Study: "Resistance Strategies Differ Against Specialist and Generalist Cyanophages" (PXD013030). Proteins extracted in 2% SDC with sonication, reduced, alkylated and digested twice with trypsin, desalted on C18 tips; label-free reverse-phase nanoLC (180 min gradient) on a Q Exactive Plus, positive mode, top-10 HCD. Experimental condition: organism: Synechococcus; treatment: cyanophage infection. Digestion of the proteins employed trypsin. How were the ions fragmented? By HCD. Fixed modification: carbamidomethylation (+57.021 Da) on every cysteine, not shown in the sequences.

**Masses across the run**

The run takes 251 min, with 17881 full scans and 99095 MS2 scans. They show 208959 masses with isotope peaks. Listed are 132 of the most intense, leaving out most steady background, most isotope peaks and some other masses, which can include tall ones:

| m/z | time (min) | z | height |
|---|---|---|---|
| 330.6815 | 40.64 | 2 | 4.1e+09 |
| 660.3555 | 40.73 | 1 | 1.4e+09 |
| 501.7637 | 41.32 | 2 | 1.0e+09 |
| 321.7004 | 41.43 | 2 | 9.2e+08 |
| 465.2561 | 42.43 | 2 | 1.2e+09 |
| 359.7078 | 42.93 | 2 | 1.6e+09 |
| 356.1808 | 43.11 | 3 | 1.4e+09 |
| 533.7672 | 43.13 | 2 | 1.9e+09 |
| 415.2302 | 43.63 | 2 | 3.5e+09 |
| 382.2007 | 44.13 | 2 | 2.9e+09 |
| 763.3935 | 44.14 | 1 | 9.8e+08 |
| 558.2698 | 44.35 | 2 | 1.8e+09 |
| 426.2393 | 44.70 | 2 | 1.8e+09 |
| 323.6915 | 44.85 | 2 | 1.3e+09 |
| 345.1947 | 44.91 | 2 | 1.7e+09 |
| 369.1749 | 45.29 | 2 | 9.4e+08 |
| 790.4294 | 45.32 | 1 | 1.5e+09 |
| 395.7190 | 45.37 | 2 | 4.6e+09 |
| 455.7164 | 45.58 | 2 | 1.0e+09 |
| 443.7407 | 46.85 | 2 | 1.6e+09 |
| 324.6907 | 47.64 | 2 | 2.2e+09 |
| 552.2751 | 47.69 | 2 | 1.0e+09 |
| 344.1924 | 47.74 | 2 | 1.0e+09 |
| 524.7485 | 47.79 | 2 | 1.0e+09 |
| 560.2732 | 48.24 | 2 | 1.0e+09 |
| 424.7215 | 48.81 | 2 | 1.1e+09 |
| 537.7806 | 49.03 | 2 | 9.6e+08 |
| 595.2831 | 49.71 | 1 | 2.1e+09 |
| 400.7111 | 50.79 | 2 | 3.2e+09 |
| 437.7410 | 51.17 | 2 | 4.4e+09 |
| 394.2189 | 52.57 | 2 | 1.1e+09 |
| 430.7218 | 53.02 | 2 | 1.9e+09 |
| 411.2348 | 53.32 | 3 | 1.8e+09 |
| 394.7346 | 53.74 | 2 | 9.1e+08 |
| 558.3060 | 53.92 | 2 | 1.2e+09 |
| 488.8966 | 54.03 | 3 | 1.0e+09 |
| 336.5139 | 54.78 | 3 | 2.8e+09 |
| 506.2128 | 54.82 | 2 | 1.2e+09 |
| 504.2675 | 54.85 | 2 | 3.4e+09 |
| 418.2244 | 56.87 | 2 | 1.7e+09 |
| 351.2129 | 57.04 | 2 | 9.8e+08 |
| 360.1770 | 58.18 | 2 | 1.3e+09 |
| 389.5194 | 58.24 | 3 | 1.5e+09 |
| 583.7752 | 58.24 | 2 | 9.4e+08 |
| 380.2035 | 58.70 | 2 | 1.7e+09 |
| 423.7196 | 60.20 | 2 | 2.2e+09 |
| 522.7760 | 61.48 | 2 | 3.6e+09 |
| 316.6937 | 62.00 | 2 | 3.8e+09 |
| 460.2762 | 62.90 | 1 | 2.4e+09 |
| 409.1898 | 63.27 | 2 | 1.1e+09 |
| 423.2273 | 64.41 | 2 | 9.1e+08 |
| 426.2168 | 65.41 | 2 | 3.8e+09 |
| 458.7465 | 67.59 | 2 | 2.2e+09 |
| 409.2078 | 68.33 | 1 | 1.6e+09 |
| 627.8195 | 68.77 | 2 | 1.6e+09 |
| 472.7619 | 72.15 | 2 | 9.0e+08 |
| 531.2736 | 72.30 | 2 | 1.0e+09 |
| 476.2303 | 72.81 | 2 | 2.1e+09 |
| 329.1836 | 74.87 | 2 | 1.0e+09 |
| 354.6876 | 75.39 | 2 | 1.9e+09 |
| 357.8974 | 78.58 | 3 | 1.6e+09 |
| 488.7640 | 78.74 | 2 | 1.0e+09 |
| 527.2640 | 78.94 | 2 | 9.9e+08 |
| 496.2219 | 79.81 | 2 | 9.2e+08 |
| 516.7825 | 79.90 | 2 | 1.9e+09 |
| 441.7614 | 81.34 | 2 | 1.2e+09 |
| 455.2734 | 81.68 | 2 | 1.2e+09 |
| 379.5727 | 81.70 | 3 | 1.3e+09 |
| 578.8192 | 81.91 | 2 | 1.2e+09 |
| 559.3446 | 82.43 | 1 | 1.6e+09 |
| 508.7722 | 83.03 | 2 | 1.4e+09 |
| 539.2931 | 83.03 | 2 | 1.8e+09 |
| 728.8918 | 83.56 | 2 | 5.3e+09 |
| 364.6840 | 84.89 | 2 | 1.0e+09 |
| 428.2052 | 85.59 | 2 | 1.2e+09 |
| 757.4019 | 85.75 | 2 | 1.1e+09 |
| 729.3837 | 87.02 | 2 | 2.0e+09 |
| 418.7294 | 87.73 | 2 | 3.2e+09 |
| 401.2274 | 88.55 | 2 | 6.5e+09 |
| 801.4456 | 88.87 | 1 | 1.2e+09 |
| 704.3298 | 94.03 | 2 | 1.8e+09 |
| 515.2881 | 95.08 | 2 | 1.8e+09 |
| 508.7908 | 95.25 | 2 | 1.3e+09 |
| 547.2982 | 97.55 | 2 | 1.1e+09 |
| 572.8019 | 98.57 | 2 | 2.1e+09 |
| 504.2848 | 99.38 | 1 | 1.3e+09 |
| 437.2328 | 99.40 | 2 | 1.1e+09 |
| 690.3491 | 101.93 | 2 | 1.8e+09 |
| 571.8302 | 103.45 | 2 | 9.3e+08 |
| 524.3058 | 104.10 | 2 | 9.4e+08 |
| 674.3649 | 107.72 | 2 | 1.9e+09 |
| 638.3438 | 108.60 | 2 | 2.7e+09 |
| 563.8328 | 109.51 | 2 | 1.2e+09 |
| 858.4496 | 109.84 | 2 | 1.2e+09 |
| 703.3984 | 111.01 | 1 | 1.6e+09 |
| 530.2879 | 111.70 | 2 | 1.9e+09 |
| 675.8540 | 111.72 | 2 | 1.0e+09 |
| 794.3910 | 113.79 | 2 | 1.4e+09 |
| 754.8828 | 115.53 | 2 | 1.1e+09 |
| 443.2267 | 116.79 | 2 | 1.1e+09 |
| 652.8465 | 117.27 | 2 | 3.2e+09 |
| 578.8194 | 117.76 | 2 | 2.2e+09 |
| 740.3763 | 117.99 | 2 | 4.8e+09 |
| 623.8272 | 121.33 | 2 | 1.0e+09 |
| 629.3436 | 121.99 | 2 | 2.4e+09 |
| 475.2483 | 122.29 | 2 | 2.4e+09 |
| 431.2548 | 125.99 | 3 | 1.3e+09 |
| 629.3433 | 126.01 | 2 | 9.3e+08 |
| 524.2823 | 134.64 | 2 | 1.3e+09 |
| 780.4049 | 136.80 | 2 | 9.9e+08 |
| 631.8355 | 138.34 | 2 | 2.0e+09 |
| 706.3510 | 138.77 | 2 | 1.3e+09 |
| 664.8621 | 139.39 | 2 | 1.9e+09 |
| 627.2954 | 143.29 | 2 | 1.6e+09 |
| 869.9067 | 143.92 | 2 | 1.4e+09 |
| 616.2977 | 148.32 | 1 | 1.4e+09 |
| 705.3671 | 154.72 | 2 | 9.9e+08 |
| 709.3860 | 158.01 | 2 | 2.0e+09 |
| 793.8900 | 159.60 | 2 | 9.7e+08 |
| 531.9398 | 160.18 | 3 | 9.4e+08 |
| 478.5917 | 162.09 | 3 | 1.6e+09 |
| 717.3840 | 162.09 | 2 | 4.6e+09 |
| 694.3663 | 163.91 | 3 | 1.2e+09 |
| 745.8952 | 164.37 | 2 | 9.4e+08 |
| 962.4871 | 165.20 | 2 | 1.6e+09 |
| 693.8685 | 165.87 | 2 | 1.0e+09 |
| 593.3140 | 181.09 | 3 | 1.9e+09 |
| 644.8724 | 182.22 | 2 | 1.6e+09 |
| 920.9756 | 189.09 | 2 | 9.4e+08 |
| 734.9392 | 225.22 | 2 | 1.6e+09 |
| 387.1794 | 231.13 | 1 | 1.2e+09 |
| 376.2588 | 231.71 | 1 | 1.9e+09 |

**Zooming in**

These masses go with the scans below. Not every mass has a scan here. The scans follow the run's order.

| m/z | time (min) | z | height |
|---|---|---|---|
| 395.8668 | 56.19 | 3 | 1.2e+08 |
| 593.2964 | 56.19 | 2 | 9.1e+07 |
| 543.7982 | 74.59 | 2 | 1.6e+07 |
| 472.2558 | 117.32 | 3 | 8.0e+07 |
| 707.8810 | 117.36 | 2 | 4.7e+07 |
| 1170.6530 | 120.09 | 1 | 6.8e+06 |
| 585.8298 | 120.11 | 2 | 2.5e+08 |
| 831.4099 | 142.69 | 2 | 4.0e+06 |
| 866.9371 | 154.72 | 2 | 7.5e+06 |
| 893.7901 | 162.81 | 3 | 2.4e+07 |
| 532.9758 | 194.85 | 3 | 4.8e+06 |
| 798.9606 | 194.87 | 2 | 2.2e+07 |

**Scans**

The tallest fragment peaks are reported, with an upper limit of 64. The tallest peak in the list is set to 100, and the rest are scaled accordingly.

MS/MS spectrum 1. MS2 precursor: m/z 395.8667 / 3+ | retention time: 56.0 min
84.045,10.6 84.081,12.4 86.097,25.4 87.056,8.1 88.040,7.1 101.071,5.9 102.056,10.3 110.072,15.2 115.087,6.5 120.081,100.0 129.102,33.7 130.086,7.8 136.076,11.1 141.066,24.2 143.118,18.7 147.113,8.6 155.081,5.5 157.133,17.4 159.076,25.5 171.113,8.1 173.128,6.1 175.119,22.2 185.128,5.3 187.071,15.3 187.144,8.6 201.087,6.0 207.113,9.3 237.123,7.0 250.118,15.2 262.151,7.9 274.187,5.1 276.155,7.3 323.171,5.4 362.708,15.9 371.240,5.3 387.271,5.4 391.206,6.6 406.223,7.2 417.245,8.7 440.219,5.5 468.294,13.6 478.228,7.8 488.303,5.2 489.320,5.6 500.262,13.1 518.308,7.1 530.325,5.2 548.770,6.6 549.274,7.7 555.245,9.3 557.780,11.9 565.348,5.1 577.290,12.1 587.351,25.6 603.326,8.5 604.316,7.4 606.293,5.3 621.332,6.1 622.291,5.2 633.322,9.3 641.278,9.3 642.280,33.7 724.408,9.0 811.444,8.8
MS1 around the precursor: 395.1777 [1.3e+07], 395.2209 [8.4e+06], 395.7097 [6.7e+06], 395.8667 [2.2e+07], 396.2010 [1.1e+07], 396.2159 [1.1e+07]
Matches:
1) ADSTSHGIIER (prob. 99%)
Explained peaks:
| m/z | ion |
|---|---|
| 84.045 | immonium E-H2O |
| 86.097 | immonium L/I |
| 88.040 | immonium D |
| 102.056 | immonium E |
| 110.072 | immonium H |
| 159.076 | a2 |
| 175.119 | y1 |
| 187.071 | b2 |
| 362.708 | y6^2 |
| 406.223 | y7^2 |
| 417.245 | y3 |
| 500.262 | y9^2 |
| 530.325 | y4 |
| 548.770 | y10-H2O^2 |
| 549.274 | y10-H2O^2 iso1 |
| 557.780 | y10^2 |
| 587.351 | y5 |
| 724.408 | y6 |
| 811.444 | y7 |

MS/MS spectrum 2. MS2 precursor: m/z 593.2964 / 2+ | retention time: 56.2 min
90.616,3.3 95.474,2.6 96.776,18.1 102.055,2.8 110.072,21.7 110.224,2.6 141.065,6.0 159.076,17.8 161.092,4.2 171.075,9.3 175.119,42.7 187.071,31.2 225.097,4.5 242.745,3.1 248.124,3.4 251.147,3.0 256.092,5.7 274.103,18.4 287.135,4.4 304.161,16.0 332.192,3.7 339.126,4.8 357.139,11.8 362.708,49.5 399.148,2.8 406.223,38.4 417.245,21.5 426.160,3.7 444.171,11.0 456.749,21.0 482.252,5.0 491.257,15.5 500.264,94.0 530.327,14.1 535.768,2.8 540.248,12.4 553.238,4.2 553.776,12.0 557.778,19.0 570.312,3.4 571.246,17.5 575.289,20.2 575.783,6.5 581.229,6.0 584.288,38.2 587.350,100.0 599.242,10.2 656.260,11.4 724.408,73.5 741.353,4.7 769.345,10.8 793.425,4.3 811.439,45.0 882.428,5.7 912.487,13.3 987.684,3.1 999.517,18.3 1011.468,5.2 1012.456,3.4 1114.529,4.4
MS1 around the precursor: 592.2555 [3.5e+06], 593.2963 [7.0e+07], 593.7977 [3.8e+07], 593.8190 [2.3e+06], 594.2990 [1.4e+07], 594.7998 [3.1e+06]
Same neutral mass as scan 1, in a different charge state and at about the same time. Recurring here: that scan's y4, y5, y6, y6^2, y7, y7^2, y9^2 and y10^2.
Matches:
1) ADSTSHGIIER (prob. 99%)
Explained peaks:
| m/z | ion |
|---|---|
| 102.055 | immonium E |
| 110.072 | immonium H |
| 159.076 | a2 |
| 175.119 | y1 |
| 187.071 | b2 |
| 225.097 | int. SH |
| 256.092 | b3-H2O |
| 274.103 | b3 |
| 287.135 | y2-NH3 |
| 304.161 | y2 |
| 357.139 | b4-H2O |
| 362.708 | y6^2 |
| 406.223 | y7^2 |
| 417.245 | y3 |
| 444.171 | b5-H2O |
| 456.749 | y8^2 |
| 491.257 | y9-H2O^2 |
| 500.264 | y9^2 |
| 530.327 | y4 |
| 557.778 | y10^2 |
| 571.246 | a6 |
| 581.229 | b6-H2O |
| 584.288 | prec-H2O^2 |
| 587.350 | y5 |
| 599.242 | b6 |
| 656.260 | b7 |
| 724.408 | y6 |
| 741.353 | a8 |
| 769.345 | b8 |
| 793.425 | y7-H2O |
| 811.439 | y7 |
| 882.428 | b9 |
| 912.487 | y8 |
| 999.517 | y9 |
| 1011.468 | b10 |

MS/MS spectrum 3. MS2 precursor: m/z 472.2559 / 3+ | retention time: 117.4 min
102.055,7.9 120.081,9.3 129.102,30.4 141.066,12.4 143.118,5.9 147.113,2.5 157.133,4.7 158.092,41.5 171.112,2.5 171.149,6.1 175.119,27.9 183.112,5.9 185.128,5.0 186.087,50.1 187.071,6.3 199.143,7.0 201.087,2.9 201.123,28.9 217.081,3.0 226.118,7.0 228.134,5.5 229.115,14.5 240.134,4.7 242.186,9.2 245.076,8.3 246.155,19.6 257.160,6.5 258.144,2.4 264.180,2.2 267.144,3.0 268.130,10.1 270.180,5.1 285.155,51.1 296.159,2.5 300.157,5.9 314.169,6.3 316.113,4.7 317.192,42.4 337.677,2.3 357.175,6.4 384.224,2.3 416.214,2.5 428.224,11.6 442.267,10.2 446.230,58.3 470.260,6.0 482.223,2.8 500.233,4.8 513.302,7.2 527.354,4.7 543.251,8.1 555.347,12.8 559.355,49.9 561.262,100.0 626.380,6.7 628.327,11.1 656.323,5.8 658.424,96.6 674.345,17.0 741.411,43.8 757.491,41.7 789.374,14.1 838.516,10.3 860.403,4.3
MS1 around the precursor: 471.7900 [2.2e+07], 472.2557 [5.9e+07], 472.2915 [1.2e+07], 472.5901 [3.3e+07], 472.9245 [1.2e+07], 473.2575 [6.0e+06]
Matches:
1) LKEALADLDEAAR (prob. 99%)
Explained peaks:
| m/z | ion |
|---|---|
| 102.055 | immonium E |
| 157.133 | int. AL-CO |
| 158.092 | y1-NH3 |
| 175.119 | y1 |
| 185.128 | int. AL |
| 187.071 | int. AD |
| 201.087 | int. EA |
| 217.081 | int. DE-CO |
| 240.134 | int. KE-H2O |
| 242.186 | b2 |
| 245.076 | int. DE |
| 246.155 | y2 |
| 258.144 | int. KE |
| 296.159 | int. EAL-H2O |
| 300.157 | int. LAD |
| 314.169 | int. EAL |
| 316.113 | int. DEA |
| 317.192 | y3 |
| 337.677 | y6^2 |
| 428.224 | y4-H2O |
| 442.267 | b4 |
| 446.230 | y4 |
| 527.354 | a5 |
| 543.251 | y5-H2O |
| 555.347 | b5 |
| 561.262 | y5 |
| 626.380 | b6 |
| 674.345 | y6 |
| 741.411 | b7 |
| 789.374 | y7 |
| 860.403 | y8 |

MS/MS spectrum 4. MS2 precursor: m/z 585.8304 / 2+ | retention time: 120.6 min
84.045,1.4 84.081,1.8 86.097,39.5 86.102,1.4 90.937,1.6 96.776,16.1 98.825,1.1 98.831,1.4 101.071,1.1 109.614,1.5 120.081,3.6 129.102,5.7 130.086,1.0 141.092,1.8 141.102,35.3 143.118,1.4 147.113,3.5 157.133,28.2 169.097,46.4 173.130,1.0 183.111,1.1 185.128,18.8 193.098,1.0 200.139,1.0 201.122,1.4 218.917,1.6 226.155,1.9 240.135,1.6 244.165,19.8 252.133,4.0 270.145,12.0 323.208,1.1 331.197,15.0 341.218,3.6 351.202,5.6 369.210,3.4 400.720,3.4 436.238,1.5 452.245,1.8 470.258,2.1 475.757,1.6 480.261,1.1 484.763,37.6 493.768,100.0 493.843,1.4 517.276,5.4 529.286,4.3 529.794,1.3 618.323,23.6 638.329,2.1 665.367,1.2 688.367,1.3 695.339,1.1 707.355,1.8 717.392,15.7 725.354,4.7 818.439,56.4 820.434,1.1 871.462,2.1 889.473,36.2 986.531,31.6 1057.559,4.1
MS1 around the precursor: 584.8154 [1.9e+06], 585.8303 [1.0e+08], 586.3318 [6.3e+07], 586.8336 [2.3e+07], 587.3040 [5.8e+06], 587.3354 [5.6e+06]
Matches:
1) IAPATVTWSPK (prob. 99%)
Explained peaks:
| m/z | ion |
|---|---|
| 84.081 | immonium K-NH3 |
| 86.097 | immonium L/I |
| 129.102 | y1-H2O |
| 130.086 | y1-NH3 |
| 141.102 | int. AP-CO |
| 147.113 | y1 |
| 157.133 | a2 |
| 169.097 | int. AP |
| 173.130 | int. TV-CO |
| 183.111 | int. TV-H2O |
| 185.128 | b2 |
| 201.122 | int. TV |
| 226.155 | y2-H2O |
| 240.135 | int. APA |
| 244.165 | y2 |
| 252.133 | int. PAT-H2O |
| 270.145 | int. PAT |
| 331.197 | y3 |
| 369.210 | int. PATV |
| 400.720 | y7-H2O^2 |
| 436.238 | y8-H2O^2 |
| 470.258 | int. PATVT |
| 484.763 | y9-H2O^2 |
| 493.768 | y9^2 |
| 517.276 | y4 |
| 529.286 | y10^2 |
| 618.323 | y5 |
| 717.392 | y6 |
| 818.439 | y7 |
| 871.462 | y8-H2O |
| 889.473 | y8 |
| 986.531 | y9 |
| 1057.559 | y10 |

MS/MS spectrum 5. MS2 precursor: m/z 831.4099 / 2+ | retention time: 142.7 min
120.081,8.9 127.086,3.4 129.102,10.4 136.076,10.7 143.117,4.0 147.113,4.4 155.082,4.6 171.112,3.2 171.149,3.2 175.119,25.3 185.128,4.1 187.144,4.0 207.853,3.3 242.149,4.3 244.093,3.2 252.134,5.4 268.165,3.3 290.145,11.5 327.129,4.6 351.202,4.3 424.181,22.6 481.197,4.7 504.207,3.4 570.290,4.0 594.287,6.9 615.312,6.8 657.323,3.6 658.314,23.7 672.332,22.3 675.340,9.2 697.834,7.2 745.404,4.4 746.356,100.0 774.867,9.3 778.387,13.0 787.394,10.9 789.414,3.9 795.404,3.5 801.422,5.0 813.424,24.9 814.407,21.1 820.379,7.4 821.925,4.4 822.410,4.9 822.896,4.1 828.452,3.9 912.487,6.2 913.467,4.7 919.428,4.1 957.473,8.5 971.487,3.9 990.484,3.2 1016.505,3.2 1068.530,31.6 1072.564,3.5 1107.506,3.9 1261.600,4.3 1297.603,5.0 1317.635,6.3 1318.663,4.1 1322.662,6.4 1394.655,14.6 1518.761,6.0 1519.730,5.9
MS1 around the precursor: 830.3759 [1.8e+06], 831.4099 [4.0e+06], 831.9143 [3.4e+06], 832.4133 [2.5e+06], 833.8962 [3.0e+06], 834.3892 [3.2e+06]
Matches:
1) LGPPGGDPAIDGPLDDR (prob. 99%)
Explained peaks:
| m/z | ion |
|---|---|
| 127.086 | int. GP-CO |
| 143.117 | a2 |
| 155.082 | int. GP |
| 171.112 | b2 |
| 175.119 | y1 |
| 185.128 | int. AI |
| 252.134 | int. GPP |
| 268.165 | b3 |
| 290.145 | y2 |
| 327.129 | int. PGGD |
| 424.181 | int. PPGGD |
| 594.287 | b7 |
| 615.312 | y5 |
| 672.332 | y6 |
| 697.834 | y14^2 |
| 746.356 | y15^2 |
| 774.867 | y16^2 |
| 822.410 | prec-H2O^2 |
| 822.896 | prec-NH3^2 |
| 971.487 | y9 |
| 990.484 | b11 |
| 1068.530 | y10 |
| 1297.603 | y13 |
| 1394.655 | y14 |

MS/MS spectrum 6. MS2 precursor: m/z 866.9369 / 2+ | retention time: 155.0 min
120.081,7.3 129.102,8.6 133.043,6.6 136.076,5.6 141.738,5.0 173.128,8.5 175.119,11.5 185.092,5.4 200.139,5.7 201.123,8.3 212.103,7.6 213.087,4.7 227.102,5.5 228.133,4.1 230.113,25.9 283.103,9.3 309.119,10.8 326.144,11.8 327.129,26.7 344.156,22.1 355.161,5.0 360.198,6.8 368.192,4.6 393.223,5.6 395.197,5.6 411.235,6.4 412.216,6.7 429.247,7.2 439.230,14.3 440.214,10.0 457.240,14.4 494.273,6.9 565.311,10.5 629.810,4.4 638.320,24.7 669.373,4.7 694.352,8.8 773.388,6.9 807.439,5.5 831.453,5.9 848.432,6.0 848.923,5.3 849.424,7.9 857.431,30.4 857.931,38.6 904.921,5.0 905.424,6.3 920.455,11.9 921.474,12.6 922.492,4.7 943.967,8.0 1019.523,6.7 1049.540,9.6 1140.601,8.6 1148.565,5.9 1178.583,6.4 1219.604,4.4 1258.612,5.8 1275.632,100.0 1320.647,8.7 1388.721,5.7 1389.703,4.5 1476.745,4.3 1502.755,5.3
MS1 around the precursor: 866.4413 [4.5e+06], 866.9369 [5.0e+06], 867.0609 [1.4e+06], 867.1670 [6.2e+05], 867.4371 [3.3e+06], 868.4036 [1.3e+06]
Matches:
1) QQGVTAEVFGGALDGQR (prob. 95%)
Explained peaks:
| m/z | ion |
|---|---|
| 120.081 | immonium F |
| 175.119 | y1 |
| 360.198 | y3 |
| 773.388 | y8 |
| 857.931 | prec-H2O^2 |
| 920.455 | y9 |
| 1019.523 | y10 |
| 1148.565 | y11 |
| 1219.604 | y12 |
| 1320.647 | y13 |
| 1476.745 | y15 |

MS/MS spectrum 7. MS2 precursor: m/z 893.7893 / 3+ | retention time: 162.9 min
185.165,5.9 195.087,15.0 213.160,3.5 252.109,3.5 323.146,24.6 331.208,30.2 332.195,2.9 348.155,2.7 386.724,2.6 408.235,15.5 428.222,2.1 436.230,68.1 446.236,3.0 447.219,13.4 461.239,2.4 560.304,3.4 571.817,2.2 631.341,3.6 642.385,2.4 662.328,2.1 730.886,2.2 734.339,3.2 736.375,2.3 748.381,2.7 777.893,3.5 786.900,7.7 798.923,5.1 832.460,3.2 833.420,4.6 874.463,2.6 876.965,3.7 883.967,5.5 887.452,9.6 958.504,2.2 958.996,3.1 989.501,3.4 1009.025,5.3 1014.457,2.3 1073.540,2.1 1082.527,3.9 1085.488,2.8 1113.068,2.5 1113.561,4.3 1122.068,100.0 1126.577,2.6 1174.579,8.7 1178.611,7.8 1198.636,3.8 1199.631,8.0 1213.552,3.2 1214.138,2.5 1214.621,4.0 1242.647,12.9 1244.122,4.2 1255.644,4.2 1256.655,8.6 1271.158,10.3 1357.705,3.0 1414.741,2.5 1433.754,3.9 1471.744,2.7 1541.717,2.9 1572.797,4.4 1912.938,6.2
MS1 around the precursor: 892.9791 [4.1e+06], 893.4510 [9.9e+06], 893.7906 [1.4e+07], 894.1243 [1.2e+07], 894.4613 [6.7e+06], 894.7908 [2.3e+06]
Matches:
1) HGGAIPETYGVPVEEIQEGIRN[Deamidated]GVR selected as M+1 (prob. 60%)
2) something else (prob. 40%)
Explained peaks:
| m/z | ion |
|---|---|
| 195.087 | b2 |
| 252.109 | b3 |
| 323.146 | b4 |
| 331.208 | y3 |
| 386.724 | y7^2 |
| 408.235 | a5 |
| 428.222 | y4-H2O |
| 436.230 | b5 |
| 446.236 | y4 |
| 571.817 | y10^2 |
| 662.328 | b7 |
| 798.923 | y14^2 |
| 876.965 | y16^2 |
| 887.452 | prec-H2O^3 |
| 958.504 | y17^2 |
| 1009.025 | y18^2 |
| 1073.540 | y19^2 |
| 1082.527 | b11 |
| 1113.068 | y20-H2O^2 |
| 1113.561 | y20-NH3^2 |
| 1122.068 | y20^2 |
| 1174.579 | b22^2 |
| 1178.611 | y21^2 |
| 1214.138 | y22^2 |
| 1242.647 | y23^2 |
| 1244.122 | b24-NH3^2 |
| 1271.158 | y24^2 |

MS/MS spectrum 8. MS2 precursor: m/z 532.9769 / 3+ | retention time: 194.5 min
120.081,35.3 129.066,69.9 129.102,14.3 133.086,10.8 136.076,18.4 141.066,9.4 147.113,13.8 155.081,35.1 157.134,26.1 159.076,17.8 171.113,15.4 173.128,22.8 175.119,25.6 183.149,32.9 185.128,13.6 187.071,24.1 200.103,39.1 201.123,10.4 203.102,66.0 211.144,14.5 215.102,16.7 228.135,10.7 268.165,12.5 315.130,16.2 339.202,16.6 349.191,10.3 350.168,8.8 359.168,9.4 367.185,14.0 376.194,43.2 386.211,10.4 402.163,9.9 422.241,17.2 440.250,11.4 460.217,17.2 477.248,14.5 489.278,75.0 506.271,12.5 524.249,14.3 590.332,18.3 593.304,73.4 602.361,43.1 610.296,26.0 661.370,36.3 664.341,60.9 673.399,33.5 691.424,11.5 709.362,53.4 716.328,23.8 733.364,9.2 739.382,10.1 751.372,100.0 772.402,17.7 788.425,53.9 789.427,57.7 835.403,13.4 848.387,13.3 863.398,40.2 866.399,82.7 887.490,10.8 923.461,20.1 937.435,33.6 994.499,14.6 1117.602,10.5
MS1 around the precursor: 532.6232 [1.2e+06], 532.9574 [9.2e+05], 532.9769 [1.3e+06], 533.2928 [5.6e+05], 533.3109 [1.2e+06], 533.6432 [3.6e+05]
Matches:
1) LGVPIGATVQAIQAMK (prob. 90%)
Explained peaks:
| m/z | ion |
|---|---|
| 129.102 | y1-H2O |
| 147.113 | y1 |
| 171.113 | b2 |
| 349.191 | y3 |
| 460.217 | y4-NH3 |
| 477.248 | y4 |
| 590.332 | y5 |
| 661.370 | y6 |
| 772.402 | y7-NH3 |
| 789.427 | y7 |
| 1117.602 | y11 |

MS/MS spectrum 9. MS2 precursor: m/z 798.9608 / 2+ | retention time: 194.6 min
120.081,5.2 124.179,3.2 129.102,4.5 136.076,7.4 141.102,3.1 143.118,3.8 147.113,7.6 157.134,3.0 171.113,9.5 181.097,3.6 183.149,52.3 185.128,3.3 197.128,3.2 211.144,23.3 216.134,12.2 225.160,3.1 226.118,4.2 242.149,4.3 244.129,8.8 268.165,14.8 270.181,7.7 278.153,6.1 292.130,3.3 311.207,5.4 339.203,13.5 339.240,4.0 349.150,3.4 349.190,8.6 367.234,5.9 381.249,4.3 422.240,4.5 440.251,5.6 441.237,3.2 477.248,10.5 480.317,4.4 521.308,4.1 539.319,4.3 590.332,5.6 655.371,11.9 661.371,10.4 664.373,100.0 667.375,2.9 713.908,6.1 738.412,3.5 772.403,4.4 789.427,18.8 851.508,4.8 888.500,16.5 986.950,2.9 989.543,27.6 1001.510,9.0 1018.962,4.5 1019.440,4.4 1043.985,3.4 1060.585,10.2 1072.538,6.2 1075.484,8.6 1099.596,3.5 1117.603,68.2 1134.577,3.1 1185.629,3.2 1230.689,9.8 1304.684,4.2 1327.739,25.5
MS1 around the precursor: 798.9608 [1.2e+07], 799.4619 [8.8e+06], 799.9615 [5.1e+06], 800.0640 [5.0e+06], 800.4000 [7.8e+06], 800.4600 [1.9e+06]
Same neutral mass as scan 8, in a different charge state and at about the same time. The peaks in common include that scan's b2, y1, y3, y4, y5, y6, y7 and y11.
Matches:
1) LGVPIGATVQAIQAMK (prob. 99%)
Explained peaks:
| m/z | ion |
|---|---|
| 129.102 | y1-H2O |
| 143.118 | a2 |
| 147.113 | y1 |
| 157.134 | int. AI-CO |
| 171.113 | b2 |
| 183.149 | int. PI-CO |
| 185.128 | int. AI |
| 197.128 | int. VP |
| 211.144 | int. PI |
| 242.149 | int. IQ |
| 268.165 | int. PIG |
| 270.181 | b3 |
| 278.153 | y2 |
| 339.203 | int. PIGA |
| 339.240 | a4 |
| 349.190 | y3 |
| 367.234 | b4 |
| 440.251 | int. PIGAT |
| 477.248 | y4 |
| 480.317 | b5 |
| 539.319 | int. PIGATV |
| 590.332 | y5 |
| 655.371 | y13-H2O^2 |
| 661.371 | y6 |
| 664.373 | y13^2 |
| 713.908 | y14^2 |
| 772.403 | y7-NH3 |
| 789.427 | y7 |
| 888.500 | y8 |
| 989.543 | y9 |
| 1060.585 | y10 |
| 1099.596 | y11-H2O |
| 1117.603 | y11 |
| 1230.689 | y12 |
| 1327.739 | y13 |

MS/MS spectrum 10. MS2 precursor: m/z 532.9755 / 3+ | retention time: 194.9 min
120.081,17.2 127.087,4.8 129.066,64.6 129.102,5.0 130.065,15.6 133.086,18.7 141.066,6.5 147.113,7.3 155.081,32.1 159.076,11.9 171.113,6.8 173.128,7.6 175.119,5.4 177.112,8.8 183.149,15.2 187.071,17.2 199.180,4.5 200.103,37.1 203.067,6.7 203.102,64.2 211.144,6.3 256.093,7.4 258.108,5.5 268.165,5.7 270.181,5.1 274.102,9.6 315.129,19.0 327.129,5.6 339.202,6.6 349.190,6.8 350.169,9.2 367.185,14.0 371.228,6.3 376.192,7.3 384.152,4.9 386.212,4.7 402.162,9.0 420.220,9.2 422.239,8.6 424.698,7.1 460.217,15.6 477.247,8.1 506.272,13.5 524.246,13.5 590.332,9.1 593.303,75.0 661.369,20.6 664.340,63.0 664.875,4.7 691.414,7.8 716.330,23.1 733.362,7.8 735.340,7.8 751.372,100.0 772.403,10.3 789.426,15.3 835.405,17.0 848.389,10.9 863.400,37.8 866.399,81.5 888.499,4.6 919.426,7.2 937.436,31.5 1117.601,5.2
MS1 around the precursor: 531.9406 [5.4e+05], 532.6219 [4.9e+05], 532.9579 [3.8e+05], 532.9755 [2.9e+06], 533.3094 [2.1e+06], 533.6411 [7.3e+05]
Same neutral mass as scan 9, at another charge and at about the same time. The peaks in common include scan 9's y1, y3, y4, y5, y6, y7, y8 and y11.
Matches:
1) LGVPIGATVQAIQAMK (prob. 90%)
Explained peaks:
| m/z | ion |
|---|---|
| 129.102 | y1-H2O |
| 147.113 | y1 |
| 171.113 | b2 |
| 270.181 | b3 |
| 349.190 | y3 |
| 460.217 | y4-NH3 |
| 477.247 | y4 |
| 590.332 | y5 |
| 661.369 | y6 |
| 691.414 | b8-H2O |
| 772.403 | y7-NH3 |
| 789.426 | y7 |
| 888.499 | y8 |
| 1117.601 | y11 |

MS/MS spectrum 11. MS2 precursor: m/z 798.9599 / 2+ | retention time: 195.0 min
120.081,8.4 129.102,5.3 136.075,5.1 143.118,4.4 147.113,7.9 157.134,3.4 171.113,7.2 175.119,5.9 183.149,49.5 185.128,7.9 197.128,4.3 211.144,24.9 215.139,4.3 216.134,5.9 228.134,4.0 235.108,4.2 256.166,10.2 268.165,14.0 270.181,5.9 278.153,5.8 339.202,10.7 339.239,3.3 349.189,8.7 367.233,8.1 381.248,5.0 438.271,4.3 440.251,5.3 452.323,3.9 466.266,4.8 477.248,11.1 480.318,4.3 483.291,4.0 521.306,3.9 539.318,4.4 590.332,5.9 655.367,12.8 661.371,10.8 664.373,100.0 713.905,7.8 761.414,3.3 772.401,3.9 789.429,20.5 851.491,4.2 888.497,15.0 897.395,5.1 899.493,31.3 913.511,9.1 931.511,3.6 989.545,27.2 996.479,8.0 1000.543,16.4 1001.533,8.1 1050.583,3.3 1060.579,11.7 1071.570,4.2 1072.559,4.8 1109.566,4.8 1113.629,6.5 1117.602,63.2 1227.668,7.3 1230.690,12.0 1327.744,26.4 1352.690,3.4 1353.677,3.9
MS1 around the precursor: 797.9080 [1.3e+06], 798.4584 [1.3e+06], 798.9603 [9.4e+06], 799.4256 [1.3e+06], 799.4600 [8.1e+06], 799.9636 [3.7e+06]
Same neutral mass as scan 10, in a different charge state and at about the same time. Shared peaks include that scan's y1, y3, y4, y5, y6, y7, y8 and y11.
Matches:
1) LGVPIGATVQAIQAMK (prob. 99%)
Explained peaks:
| m/z | ion |
|---|---|
| 129.102 | y1-H2O |
| 143.118 | a2 |
| 147.113 | y1 |
| 157.134 | int. AI-CO |
| 171.113 | b2 |
| 183.149 | int. PI-CO |
| 185.128 | int. AI |
| 197.128 | int. VP |
| 211.144 | int. PI |
| 228.134 | int. VQ |
| 268.165 | int. PIG |
| 270.181 | b3 |
| 278.153 | y2 |
| 339.202 | int. PIGA |
| 339.239 | a4 |
| 349.189 | y3 |
| 367.233 | b4 |
| 440.251 | int. PIGAT |
| 452.323 | a5 |
| 477.248 | y4 |
| 480.318 | b5 |
| 539.318 | int. PIGATV |
| 590.332 | y5 |
| 655.367 | y13-H2O^2 |
| 661.371 | y6 |
| 664.373 | y13^2 |
| 713.905 | y14^2 |
| 772.401 | y7-NH3 |
| 789.429 | y7 |
| 888.497 | y8 |
| 989.545 | y9 |
| 1060.579 | y10 |
| 1117.602 | y11 |
| 1230.690 | y12 |
| 1327.744 | y13 |

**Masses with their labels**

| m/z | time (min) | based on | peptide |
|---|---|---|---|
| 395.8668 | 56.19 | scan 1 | ADSTSHGIIER |
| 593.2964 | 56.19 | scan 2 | ADSTSHGIIER |
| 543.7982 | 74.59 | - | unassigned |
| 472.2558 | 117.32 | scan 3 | LKEALADLDEAAR |
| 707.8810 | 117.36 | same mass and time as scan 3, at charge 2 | LKEALADLDEAAR |
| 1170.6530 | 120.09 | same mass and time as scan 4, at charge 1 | IAPATVTWSPK |
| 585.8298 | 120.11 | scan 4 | IAPATVTWSPK |
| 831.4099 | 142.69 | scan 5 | LGPPGGDPAIDGPLDDR |
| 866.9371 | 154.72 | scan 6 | QQGVTAEVFGGALDGQR |
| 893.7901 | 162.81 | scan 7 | HGGAIPETYGVPVEEIQEGIRN[Deamidated]GVR selected as M+1 (uncertain) |
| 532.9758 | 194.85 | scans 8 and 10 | LGVPIGATVQAIQAMK |
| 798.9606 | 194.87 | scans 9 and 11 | LGVPIGATVQAIQAMK |